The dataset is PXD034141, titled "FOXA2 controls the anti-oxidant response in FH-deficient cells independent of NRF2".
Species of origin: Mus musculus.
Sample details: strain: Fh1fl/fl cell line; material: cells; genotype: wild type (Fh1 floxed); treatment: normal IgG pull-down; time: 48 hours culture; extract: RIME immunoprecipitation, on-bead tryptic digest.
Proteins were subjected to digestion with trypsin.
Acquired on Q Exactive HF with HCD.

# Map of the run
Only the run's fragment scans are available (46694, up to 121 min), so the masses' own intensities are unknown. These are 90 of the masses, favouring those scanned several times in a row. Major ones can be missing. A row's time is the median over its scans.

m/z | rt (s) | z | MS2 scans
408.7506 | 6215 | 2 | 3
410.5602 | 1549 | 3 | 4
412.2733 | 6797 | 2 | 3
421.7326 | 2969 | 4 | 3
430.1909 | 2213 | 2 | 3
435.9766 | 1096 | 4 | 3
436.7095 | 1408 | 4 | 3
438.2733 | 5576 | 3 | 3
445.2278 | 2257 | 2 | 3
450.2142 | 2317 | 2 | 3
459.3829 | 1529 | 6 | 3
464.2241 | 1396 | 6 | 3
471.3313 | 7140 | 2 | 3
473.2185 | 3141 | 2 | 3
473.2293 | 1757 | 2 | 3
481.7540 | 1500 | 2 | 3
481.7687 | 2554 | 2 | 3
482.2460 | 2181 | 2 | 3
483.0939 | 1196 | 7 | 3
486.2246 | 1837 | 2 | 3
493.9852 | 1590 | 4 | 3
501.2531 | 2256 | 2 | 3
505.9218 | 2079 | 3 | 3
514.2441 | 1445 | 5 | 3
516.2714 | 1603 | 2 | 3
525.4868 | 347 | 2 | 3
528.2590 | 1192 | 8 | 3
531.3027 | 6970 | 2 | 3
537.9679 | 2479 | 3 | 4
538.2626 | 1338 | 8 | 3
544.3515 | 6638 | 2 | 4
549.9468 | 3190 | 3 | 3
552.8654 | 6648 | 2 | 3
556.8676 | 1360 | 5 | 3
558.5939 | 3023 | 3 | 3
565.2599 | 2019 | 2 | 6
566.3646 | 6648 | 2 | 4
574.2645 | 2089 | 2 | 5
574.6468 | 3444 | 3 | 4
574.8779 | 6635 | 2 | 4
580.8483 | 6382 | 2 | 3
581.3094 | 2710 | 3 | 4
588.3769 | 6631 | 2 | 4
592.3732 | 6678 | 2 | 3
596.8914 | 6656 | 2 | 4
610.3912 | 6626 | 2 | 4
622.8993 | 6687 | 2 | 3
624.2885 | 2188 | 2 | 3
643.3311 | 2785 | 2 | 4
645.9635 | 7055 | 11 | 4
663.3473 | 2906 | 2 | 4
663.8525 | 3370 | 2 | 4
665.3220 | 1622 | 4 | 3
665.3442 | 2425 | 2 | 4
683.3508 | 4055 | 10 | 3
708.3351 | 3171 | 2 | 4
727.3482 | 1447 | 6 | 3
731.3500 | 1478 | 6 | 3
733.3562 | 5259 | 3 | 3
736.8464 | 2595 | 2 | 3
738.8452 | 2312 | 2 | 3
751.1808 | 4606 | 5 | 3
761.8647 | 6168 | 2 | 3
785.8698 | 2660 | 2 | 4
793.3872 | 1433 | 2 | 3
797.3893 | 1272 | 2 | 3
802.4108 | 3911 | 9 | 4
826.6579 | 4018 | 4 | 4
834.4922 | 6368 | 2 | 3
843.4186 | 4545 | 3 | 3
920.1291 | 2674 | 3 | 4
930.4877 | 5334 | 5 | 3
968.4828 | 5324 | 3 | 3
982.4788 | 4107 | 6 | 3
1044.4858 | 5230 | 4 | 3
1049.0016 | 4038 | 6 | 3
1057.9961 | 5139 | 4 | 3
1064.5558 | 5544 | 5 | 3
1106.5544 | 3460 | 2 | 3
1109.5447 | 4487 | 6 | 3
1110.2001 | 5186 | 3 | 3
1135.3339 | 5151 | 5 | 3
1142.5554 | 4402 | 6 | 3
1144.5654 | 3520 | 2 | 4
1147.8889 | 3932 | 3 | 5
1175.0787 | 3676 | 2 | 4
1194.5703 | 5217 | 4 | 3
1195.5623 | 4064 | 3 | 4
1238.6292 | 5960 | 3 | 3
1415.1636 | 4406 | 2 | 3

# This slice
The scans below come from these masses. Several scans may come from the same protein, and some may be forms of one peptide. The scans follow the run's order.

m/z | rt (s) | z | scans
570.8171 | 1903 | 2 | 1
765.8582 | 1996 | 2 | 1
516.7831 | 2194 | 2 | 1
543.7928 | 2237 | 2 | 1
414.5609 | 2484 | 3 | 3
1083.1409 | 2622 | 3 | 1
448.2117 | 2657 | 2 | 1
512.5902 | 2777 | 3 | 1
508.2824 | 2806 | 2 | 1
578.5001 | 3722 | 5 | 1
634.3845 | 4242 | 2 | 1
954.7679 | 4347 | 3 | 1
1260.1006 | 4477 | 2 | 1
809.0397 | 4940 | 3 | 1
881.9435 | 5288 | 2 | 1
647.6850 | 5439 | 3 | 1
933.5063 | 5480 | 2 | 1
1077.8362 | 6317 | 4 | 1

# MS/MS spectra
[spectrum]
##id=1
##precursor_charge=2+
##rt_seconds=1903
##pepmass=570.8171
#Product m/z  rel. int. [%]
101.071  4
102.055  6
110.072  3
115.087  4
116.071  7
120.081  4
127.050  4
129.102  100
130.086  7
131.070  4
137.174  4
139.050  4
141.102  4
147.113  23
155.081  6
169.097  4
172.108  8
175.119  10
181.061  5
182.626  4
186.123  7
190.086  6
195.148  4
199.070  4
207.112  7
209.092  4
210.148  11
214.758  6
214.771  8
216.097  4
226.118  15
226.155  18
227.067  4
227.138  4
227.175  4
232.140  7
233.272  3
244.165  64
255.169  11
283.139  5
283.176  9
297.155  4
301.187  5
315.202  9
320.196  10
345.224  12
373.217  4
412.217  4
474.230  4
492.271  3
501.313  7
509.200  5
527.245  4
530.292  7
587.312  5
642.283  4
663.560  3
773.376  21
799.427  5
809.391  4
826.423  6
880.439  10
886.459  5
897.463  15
Matched peaks: E immonium at 102.055 | y1-H2O at 129.102 | y1-NH3 at 130.086 | y1 at 147.113 | b2-NH3 at 169.097 | b2 at 186.123 | y2-H2O at 226.155 | y2-NH3 at 227.138 | y2 at 244.165 | b3 at 283.176 | y3 at 315.202 | b4 at 412.217 | b8 at 826.423 | b9-NH3 at 880.439 | b9 at 897.463
Interpretation: KGPEVDISAPK
Confidence in the match: 99%

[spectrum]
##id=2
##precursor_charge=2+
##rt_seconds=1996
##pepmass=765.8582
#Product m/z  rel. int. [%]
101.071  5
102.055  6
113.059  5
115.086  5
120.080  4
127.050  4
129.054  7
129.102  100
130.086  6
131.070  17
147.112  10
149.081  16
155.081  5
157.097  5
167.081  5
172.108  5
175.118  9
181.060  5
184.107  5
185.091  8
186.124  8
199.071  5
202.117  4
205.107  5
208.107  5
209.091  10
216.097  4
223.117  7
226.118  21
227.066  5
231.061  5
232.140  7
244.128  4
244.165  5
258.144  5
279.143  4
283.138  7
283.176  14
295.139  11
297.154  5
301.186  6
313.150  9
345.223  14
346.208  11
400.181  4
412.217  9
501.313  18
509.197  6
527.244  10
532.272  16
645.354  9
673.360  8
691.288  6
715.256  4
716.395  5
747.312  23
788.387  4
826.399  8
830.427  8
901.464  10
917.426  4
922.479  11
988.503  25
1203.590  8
Matched peaks: Q immonium at 101.071 | E immonium at 102.055 | y1-H2O at 129.102 | y1-NH3 at 130.086 | y1 at 147.112 | b2 at 231.061 | y2-NH3 at 258.144 | y3 at 346.208 | y5 at 532.272 | y6 at 645.354 | y7 at 716.395 | y8 at 830.427 | y9 at 901.464 | y10 at 988.503 | y12 at 1203.590
Interpretation: DDPSQSANALGEAQK
Confidence in the match: 75%

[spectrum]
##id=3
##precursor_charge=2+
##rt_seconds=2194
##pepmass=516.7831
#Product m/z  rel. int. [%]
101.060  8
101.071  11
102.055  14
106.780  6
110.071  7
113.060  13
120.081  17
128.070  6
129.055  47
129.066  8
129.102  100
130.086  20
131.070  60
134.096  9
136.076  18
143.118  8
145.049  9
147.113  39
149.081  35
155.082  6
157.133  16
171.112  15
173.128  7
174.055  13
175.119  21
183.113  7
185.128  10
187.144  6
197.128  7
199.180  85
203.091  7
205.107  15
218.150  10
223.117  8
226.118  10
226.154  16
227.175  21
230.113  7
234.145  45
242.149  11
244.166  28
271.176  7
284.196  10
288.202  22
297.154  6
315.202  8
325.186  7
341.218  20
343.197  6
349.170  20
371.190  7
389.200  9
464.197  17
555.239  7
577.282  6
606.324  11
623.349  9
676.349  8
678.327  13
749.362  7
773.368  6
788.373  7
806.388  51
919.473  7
Matched peaks: y1-H2O at 129.102 | y1-NH3 at 130.086 | y1 at 147.113 | a2 at 199.180 | b2 at 227.175 | internal GAT at 230.113 | y2 at 234.145 | internal LGA at 242.149 | b3 at 284.196 | internal LGAT at 343.197 | y3 at 349.170 | y4 at 464.197 | y5 at 577.282 | y6 at 678.327 | y7 at 749.362 | y8-H2O at 788.373 | y8 at 806.388 | y9 at 919.473
Interpretation: ILGATIDN[+0.9840]SK
Confidence in the match: 99%

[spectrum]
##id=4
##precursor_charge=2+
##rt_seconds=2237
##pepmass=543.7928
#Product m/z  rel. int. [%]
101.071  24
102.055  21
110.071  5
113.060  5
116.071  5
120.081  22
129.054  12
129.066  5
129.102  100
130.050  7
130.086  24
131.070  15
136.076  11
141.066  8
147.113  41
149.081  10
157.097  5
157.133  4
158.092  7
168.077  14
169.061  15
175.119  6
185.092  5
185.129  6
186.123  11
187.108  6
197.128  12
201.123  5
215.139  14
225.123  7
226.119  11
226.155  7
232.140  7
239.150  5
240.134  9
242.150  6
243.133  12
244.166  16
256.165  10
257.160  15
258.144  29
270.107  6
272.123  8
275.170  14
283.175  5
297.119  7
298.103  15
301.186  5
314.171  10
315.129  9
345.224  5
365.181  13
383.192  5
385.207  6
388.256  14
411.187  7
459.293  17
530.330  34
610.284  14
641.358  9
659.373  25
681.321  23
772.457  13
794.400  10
Matched peaks: a1 at 101.071 | E immonium at 102.055 | y1-H2O at 129.102 | y1-NH3 at 130.086 | y1 at 147.113 | internal AL-CO at 157.133 | a2 at 158.092 | b2-H2O at 168.077 | b2-NH3 at 169.061 | internal AL at 185.129 | internal EL-CO at 215.139 | internal EL-H2O at 225.123 | internal LQ at 242.150 | internal EL at 243.133 | internal AAL at 256.165 | y2-H2O at 257.160 | y2-NH3 at 258.144 | internal EAA at 272.123 | y2 at 275.170 | b3-H2O at 297.119 | b3-NH3 at 298.103 | internal LEA at 314.171 | b3 at 315.129 | internal LEAA at 385.207 | y3 at 388.256 | b4-NH3 at 411.187 | y4 at 459.293 | y5 at 530.330 | b6-H2O at 610.284 | y6-H2O at 641.358 | y6 at 659.373 | b7-H2O at 681.321 | y7 at 772.457 | b8-H2O at 794.400
Interpretation: QGELEAALQK
Confidence in the match: 99%

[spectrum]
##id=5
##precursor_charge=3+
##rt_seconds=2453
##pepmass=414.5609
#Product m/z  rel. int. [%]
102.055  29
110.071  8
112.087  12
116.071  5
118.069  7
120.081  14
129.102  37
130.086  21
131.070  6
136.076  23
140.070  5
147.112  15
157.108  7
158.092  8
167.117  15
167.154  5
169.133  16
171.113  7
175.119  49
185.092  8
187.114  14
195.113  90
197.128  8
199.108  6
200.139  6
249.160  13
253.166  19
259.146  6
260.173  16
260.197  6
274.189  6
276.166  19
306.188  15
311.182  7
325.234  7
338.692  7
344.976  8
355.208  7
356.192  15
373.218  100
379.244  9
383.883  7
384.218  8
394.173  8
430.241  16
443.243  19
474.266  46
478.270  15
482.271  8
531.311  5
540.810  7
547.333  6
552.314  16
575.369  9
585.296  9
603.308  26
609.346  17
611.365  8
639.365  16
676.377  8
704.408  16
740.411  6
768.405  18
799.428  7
Matched peaks: none made
Interpretation: no peptide assigned

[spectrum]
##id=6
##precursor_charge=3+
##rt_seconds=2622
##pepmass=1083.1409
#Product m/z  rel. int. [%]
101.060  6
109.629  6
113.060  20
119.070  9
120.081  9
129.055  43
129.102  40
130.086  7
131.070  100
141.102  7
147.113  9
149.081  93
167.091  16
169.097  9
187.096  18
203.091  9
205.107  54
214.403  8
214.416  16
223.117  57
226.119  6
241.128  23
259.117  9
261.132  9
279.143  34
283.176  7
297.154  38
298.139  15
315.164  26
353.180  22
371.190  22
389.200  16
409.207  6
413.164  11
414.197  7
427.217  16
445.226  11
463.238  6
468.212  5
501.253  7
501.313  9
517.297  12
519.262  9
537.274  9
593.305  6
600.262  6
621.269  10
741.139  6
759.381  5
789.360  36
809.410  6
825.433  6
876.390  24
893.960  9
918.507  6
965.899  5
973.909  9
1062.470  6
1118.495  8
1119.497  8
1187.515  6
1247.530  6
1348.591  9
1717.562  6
Matched peaks: y1-H2O at 129.102 | y1-NH3 at 130.086 | y1 at 147.113 | b4 at 414.197 | b5-NH3 at 468.212 | b6 at 600.262 | y5 at 621.269 | y7 at 789.360 | y8 at 876.390 | y18²⁺ at 973.909 | y10 at 1118.495 | y10 M+1 at 1119.497 | b11 at 1187.515 | y11 at 1247.530 | y12 at 1348.591
Interpretation: QADVADQQTTELPAEN[+0.9840]GETENQSPASEEEK as its M+1 isotope
Confidence in the match: 90%

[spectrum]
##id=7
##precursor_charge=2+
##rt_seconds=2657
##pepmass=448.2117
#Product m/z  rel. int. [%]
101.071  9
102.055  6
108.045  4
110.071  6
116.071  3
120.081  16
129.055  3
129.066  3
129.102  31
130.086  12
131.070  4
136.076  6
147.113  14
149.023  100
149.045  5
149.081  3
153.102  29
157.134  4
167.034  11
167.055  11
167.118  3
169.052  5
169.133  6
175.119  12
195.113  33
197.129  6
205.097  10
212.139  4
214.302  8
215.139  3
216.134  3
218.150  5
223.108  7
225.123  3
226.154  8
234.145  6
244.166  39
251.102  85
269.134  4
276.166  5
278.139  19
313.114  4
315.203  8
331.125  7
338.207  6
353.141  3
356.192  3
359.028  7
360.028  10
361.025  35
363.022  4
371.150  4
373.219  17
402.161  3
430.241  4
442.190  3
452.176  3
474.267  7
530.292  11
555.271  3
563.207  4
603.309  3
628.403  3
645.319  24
Matched peaks: y1-H2O at 129.102 | y1-NH3 at 130.086 | Y immonium at 136.076 | y1 at 147.113 | y2 at 218.150 | a2 at 223.108 | b2 at 251.102 | y3 at 315.203 | internal GASD at 331.125 | b6-H2O at 563.207 | y7 at 645.319
Interpretation: YSGASDPAK
Confidence in the match: 95%

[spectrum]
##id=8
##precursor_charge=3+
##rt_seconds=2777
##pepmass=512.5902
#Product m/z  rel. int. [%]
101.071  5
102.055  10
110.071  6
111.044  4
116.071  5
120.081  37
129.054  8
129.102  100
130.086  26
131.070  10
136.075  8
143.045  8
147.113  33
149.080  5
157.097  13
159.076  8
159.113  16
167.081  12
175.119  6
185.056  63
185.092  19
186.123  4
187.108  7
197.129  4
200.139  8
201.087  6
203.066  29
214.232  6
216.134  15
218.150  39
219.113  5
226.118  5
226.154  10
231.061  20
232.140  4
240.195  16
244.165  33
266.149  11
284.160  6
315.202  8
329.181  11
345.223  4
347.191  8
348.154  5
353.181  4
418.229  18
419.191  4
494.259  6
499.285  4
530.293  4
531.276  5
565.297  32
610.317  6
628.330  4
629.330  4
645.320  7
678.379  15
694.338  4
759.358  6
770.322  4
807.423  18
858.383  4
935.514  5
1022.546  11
Matched peaks: E immonium at 102.055 | F immonium at 120.081 | y1-H2O at 129.102 | y1-NH3 at 130.086 | y1 at 147.113 | y2-H2O at 200.139 | a2 at 203.066 | y2 at 218.150 | b2 at 231.061 | internal PSV-H2O at 266.149 | internal PSV at 284.160 | internal VSK at 315.202 | y3-H2O at 329.181 | y3 at 347.191 | internal FAE at 348.154 | y4 at 418.229 | internal FAEA at 419.191 | internal PSVSK at 499.285 | y5 at 565.297 | internal PSVSKE at 628.330 | y6 at 678.379 | y7 at 807.423 | b8 at 858.383 | y8 at 935.514 | y9 at 1022.546
Interpretation: DDPSVSKEIFAEAK
Confidence in the match: 75%

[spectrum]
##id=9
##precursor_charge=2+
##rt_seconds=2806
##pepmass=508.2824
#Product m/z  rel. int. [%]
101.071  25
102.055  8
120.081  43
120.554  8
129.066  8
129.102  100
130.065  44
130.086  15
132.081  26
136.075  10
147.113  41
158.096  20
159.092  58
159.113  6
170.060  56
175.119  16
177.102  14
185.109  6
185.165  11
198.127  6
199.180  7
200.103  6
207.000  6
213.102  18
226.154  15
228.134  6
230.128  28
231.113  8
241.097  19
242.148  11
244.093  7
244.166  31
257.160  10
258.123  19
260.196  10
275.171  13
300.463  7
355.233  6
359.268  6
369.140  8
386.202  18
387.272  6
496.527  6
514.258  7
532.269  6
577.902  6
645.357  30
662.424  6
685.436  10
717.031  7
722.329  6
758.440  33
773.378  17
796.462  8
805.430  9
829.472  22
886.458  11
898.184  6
Matched peaks: Q immonium at 101.071 | E immonium at 102.055 | y1-H2O at 129.102 | y1-NH3 at 130.086 | y1 at 147.113 | W immonium at 159.092 | a2 at 230.128 | y2-H2O at 257.160 | b2 at 258.123 | y2 at 275.171 | internal LLQ at 355.233 | y3-H2O at 386.202 | y4-H2O at 514.258 | y4 at 532.269 | y5 at 645.357 | y6 at 758.440 | y7 at 829.472
Interpretation: WALLQEQK
Confidence in the match: 99%

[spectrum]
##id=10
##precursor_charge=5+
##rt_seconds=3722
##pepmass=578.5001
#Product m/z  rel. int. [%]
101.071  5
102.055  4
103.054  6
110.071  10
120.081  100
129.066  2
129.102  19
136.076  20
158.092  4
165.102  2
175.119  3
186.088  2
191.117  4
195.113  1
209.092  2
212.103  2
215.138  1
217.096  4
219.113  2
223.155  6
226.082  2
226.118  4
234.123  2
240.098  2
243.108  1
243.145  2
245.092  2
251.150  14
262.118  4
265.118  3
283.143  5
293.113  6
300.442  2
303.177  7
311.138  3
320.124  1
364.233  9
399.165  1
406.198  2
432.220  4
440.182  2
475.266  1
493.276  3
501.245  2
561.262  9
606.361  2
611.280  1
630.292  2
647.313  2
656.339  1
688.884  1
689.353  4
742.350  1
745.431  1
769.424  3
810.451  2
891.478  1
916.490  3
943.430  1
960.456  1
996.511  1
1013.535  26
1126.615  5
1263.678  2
Matched peaks: Q immonium at 101.071 | E immonium at 102.055 | H immonium at 110.071 | F immonium at 120.081 | Y immonium at 136.076 | y1-NH3 at 158.092 | y1 at 175.119 | internal NA at 186.088 | internal AF-CO at 191.117 | internal PN at 212.103 | internal AF at 219.113 | internal LH-CO at 223.155 | a2 at 234.123 | internal QN at 243.108 | internal NK at 243.145 | b2-NH3 at 245.092 | internal LH at 251.150 | b2 at 262.118 | internal YE-CO at 265.118 | internal FY-CO at 283.143 | internal YE at 293.113 | y2 at 303.177 | internal FY at 311.138 | internal ILH at 364.233 | internal YEI at 406.198 | y3 at 432.220 | internal FYE at 440.182 | internal EILH at 493.276 | b4-H2O at 501.245 | y4 at 561.262 | b5-NH3 at 630.292 | b5 at 647.313 | y11²⁺ at 688.884 | y5 at 689.353 | y12²⁺ at 745.431 | y14²⁺ at 891.478 | y7 at 916.490 | b8-NH3 at 943.430 | b8 at 960.456 | y8-NH3 at 996.511 | y8 at 1013.535 | y9 at 1126.615 | y10 at 1263.678
Interpretation: FNKEQQNAFYEILHLPNLKEEQR
Confidence in the match: 75%

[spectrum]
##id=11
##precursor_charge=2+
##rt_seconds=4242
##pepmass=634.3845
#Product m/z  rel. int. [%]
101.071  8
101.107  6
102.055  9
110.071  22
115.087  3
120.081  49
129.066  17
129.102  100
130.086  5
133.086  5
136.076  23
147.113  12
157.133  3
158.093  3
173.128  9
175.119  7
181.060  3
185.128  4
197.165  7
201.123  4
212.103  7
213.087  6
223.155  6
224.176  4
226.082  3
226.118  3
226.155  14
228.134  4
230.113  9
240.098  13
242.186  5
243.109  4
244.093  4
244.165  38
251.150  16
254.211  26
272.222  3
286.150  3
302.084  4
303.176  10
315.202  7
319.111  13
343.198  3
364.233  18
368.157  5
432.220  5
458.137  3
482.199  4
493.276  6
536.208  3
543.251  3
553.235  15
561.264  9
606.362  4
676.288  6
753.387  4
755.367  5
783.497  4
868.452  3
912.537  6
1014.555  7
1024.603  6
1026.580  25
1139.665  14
Matched peaks: a1 at 101.107 | y1-H2O at 129.102 | y1-NH3 at 130.086 | y1 at 147.113 | b2-H2O at 224.176 | y2-H2O at 226.155 | b2 at 242.186 | y2 at 244.165 | y3 at 315.202 | b9 at 1024.603 | y9 at 1026.580 | y10 at 1139.665
Interpretation: KLVN[+0.9840]RLQ[+0.9840]VAPK
Confidence in the match: 90%

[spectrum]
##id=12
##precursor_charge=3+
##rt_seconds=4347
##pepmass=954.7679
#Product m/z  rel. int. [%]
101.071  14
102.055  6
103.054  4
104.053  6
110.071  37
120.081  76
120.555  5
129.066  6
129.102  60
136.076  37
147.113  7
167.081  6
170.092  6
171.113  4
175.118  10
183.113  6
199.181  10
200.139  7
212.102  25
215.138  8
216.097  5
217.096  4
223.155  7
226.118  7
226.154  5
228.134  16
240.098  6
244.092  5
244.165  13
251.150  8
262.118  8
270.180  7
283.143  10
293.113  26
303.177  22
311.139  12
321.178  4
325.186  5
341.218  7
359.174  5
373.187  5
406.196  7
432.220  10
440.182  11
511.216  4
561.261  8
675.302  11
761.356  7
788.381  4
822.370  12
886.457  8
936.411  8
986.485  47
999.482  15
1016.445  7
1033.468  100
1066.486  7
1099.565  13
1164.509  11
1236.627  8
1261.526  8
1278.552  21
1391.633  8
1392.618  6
Matched peaks: Q immonium at 101.071 | E immonium at 102.055 | M immonium at 104.053 | F immonium at 120.081 | Y immonium at 136.076 | y1 at 175.118 | internal LN-CO at 200.139 | internal PN at 212.102 | internal QS at 216.097 | internal LN at 228.134 | internal DQ at 244.092 | b2 at 262.118 | internal FY-CO at 283.143 | internal YE at 293.113 | y2 at 303.177 | internal FY at 311.139 | internal ILN at 341.218 | internal LNM at 359.174 | b3-NH3 at 373.187 | internal YEI at 406.196 | y3 at 432.220 | internal FYE at 440.182 | internal AFYE at 511.216 | y4 at 561.261 | y5 at 675.302 | b6 at 761.356 | y6 at 822.370 | y7 at 936.411 | y8-NH3 at 1016.445 | y8 at 1033.468 | b9 at 1066.486 | y9 at 1164.509 | y10-NH3 at 1261.526 | y10 at 1278.552 | y11 at 1391.633
Interpretation: FNKDQQSAFYEILNMPNFNEEQR
Confidence in the match: 75%

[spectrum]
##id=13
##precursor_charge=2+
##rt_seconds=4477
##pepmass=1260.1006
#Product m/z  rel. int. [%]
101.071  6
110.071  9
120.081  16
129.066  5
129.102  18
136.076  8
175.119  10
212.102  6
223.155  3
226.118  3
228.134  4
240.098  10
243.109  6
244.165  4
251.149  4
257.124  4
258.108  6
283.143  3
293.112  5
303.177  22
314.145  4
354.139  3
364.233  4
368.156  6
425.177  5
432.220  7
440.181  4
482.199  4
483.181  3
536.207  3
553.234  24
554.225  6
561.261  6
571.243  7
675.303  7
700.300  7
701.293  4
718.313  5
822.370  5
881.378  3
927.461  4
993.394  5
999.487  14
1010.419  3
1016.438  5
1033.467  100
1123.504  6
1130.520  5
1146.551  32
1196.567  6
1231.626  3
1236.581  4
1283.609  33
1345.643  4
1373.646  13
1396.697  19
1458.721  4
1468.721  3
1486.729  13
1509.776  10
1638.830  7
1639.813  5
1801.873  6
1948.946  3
Matched peaks: Q immonium at 101.071 | H immonium at 110.071 | F immonium at 120.081 | Y immonium at 136.076 | y1 at 175.119 | internal PN at 212.102 | internal LH-CO at 223.155 | b2-H2O at 240.098 | internal QN at 243.109 | internal LH at 251.149 | internal QQ at 257.124 | b2 at 258.108 | internal YE at 293.112 | y2 at 303.177 | internal QNA at 314.145 | internal ILH at 364.233 | b3-H2O at 368.156 | y3 at 432.220 | internal FYE at 440.181 | b4-H2O at 482.199 | b4-NH3 at 483.181 | b5-H2O at 553.234 | b5-NH3 at 554.225 | y4 at 561.261 | b5 at 571.243 | y5 at 675.303 | b6-H2O at 700.300 | b6-NH3 at 701.293 | b6 at 718.313 | y6 at 822.370 | b7 at 881.378 | b8-NH3 at 993.394 | b8 at 1010.419 | y8-NH3 at 1016.438 | y8 at 1033.467 | b9 at 1123.504 | y9 at 1146.551 | b10 at 1236.581 | y10 at 1283.609 | a11 at 1345.643 | b11 at 1373.646 | y11 at 1396.697 | b12-H2O at 1468.721 | b12 at 1486.729 | y12 at 1509.776 | y13 at 1638.830 | y14 at 1801.873 | y15 at 1948.946
Interpretation: EQQNAFYEILHLPNFNEEQR
Confidence in the match: 75%

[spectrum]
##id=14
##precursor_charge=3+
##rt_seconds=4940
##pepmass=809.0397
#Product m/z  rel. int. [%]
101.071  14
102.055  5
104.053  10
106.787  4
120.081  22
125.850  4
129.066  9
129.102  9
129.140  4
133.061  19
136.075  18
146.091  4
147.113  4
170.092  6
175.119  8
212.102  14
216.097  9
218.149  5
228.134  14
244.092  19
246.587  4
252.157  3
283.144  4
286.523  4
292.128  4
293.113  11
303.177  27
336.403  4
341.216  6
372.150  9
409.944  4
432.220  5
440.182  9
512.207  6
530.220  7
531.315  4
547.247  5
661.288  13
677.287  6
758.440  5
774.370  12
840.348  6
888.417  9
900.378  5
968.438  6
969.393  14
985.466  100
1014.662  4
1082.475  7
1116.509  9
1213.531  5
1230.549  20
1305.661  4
Matched peaks: Q immonium at 101.071 | E immonium at 102.055 | M immonium at 104.053 | F immonium at 120.081 | Y immonium at 136.075 | y1 at 175.119 | internal PN at 212.102 | a2 at 216.097 | internal LN at 228.134 | b2 at 244.092 | internal YE at 293.113 | y2 at 303.177 | internal ILN at 341.216 | b3 at 372.150 | y3 at 432.220 | internal FYE at 440.182 | b5-H2O at 512.207 | b5 at 530.220 | y4 at 547.247 | y5 at 661.288 | b6 at 677.287 | y6 at 774.370 | b7 at 840.348 | y7 at 888.417 | y8-NH3 at 968.438 | b8 at 969.393 | y8 at 985.466 | b9 at 1082.475 | y9 at 1116.509 | y10-NH3 at 1213.531 | y10 at 1230.549
Interpretation: DQQSAFYEILNMPNLNDEQR
Confidence in the match: 75%

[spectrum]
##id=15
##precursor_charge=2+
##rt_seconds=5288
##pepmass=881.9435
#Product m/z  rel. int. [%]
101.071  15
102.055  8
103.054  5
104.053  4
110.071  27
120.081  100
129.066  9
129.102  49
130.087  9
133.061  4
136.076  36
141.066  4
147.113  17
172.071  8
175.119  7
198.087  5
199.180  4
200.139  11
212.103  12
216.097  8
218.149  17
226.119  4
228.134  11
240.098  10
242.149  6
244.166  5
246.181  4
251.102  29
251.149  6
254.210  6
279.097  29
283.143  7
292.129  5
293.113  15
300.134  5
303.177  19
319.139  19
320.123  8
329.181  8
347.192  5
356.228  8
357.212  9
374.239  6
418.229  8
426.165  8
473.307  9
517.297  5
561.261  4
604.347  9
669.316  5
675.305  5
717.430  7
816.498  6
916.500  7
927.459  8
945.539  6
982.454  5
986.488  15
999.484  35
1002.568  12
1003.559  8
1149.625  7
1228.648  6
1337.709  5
Matched peaks: Q immonium at 101.071 | E immonium at 102.055 | M immonium at 104.053 | F immonium at 120.081 | y1-H2O at 129.102 | y1-NH3 at 130.087 | Y immonium at 136.076 | y1 at 147.113 | internal VQ-CO at 200.139 | internal VQ at 228.134 | y2 at 246.181 | a2 at 251.102 | b2 at 279.097 | y3-H2O at 356.228 | y3-NH3 at 357.212 | y3 at 374.239 | b3 at 426.165 | y4 at 473.307 | y5 at 604.347 | y6 at 717.430 | y7 at 816.498 | y8 at 945.539 | y9 at 1002.568 | y10 at 1149.625 | y12 at 1337.709
Interpretation: DYFSTFGEVLMVQVK
Confidence in the match: 99%

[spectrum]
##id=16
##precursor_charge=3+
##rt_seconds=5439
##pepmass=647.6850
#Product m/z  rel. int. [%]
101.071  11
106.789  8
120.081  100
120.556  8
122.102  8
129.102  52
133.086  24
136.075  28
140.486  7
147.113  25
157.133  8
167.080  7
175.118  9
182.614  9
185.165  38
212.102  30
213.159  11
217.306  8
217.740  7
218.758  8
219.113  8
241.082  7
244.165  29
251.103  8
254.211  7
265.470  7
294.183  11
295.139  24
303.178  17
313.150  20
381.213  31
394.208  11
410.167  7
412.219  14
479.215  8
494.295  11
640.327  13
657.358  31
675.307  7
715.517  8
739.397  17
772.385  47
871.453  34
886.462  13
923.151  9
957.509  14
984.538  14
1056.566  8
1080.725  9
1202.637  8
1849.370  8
Matched peaks: F immonium at 120.081 | y1-H2O at 129.102 | Y immonium at 136.075 | y1 at 147.113 | a2 at 185.165 | internal PN at 212.102 | b2 at 213.159 | internal FA at 219.113 | y2 at 294.183 | internal PNT-H2O at 295.139 | internal PNT at 313.150 | y3 at 381.213 | internal PNTV at 412.219 | internal N[+0.9840]YIS at 479.215 | y4 at 494.295 | b6 at 640.327 | y5 at 657.358 | b7 at 739.397 | y6 at 772.385 | y7 at 871.453 | b8 at 886.462 | b9 at 957.509 | y8 at 984.538 | y10 at 1202.637
Interpretation: VLDPNTVFALVN[+0.9840]YISFK
Confidence in the match: 99%

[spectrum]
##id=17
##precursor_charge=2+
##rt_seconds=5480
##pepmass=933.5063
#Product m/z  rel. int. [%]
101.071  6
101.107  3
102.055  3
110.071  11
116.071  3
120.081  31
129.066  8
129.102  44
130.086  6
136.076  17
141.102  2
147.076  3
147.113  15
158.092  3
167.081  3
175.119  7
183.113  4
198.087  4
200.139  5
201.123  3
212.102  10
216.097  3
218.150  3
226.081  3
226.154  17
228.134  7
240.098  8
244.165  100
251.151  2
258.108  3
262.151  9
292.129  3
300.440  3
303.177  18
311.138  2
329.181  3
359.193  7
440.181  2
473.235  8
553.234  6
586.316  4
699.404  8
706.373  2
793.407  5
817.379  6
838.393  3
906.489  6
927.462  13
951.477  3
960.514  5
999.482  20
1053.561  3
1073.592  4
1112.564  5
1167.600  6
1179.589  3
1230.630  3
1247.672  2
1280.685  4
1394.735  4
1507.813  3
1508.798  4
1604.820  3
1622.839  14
Matched peaks: a1 at 101.071 | K immonium at 101.107 | E immonium at 102.055 | y1-H2O at 129.102 | y1-NH3 at 130.086 | y1 at 147.113 | b2-H2O at 198.087 | b2 at 216.097 | y2-H2O at 226.154 | y2 at 244.165 | b3 at 329.181 | y3 at 359.193 | b13 at 1394.735 | b14 at 1507.813 | b15-H2O at 1604.820 | b15 at 1622.839
Interpretation: QSIPN[+0.9840]VLQ[+0.9840]GEVARLDPK
Confidence in the match: 55%

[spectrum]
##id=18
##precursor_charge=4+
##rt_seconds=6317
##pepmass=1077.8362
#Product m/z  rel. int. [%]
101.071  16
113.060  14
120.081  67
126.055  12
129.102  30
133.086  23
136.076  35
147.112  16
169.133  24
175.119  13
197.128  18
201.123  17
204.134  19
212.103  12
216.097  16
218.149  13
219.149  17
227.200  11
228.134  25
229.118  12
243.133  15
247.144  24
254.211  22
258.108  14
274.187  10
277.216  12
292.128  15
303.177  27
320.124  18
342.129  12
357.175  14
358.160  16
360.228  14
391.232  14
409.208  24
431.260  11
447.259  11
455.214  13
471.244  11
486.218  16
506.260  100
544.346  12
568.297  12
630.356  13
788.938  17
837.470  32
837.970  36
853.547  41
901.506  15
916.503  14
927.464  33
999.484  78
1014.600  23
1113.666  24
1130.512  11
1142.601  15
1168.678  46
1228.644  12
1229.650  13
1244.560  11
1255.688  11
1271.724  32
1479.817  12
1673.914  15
Matched peaks: Q immonium at 101.071 | F immonium at 120.081 | y1-H2O at 129.102 | y1 at 147.112 | y2 at 204.134 | a2 at 219.149 | b2 at 247.144 | internal VQE at 357.175 | internal DLE at 358.160 | b3 at 360.228 | internal VPPP at 391.232 | internal PPVD at 409.208 | y4 at 431.260 | b4 at 447.259 | internal PDLE at 455.214 | internal DLEL at 471.244 | internal QELD at 486.218 | internal PPPVD at 506.260 | y5 at 544.346 | internal PDLEL at 568.297 | y15²⁺ at 788.938 | y16²⁺ at 837.470 | y16²⁺ M+1 at 837.970 | y8 at 853.547 | b10 at 1142.601 | y11 at 1168.678 | b11 at 1255.688 | y14 at 1479.817 | y16 at 1673.914
Interpretation: VFLSPDLELQLQNVVQELDLEIVPPPVDPSMPVILNIGK
Confidence in the match: 90%

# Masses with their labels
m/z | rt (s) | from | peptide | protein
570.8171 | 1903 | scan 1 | KGPEVDISAPK | Ahnak
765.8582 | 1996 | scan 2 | DDPSQSANALGEAQK (uncertain) | -
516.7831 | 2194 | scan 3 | ILGATIDN[+0.9840]SK | Krt19 (or a close relative)
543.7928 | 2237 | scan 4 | QGELEAALQK | Krt7 (or a close relative)
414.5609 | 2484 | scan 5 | unknown | -
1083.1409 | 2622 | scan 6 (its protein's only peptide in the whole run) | QADVADQQTTELPAEN[+0.9840]GETENQSPASEEEK as its M+1 isotope | Hmgn1 (rests on one peptide)
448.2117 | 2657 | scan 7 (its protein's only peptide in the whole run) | YSGASDPAK | Tmprss6 (rests on one peptide)
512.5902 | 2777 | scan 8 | DDPSVSKEIFAEAK (uncertain) | -
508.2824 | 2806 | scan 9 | WALLQEQK | Krt7 (or a close relative)
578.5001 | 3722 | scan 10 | FNKEQQNAFYEILHLPNLKEEQR (uncertain) | -
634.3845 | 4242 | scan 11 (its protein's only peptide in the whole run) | KLVN[+0.9840]RLQ[+0.9840]VAPK | Kiaa2013 (rests on one peptide)
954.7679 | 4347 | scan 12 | FNKDQQSAFYEILNMPNFNEEQR (uncertain) | -
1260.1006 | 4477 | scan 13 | EQQNAFYEILHLPNFNEEQR (uncertain) | -
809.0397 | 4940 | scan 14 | DQQSAFYEILNMPNLNDEQR (uncertain) | -
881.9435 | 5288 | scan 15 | DYFSTFGEVLMVQVK | Tardbp
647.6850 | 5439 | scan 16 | VLDPNTVFALVN[+0.9840]YISFK | SERPINA1 of Bos taurus, a contaminant
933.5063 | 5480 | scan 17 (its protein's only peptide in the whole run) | QSIPN[+0.9840]VLQ[+0.9840]GEVARLDPK (uncertain) | Med15, if the peptide is right (rests on one peptide)
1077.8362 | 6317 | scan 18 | VFLSPDLELQLQNVVQELDLEIVPPPVDPSMPVILNIGK | Dhx9

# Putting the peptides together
- Scans 4 and 9: 2 peptides of Keratin, type II cytoskeletal 7 (Krt7, Q9DCV7). These scans cover residues 117-124 and 348-357 of its 457 residues.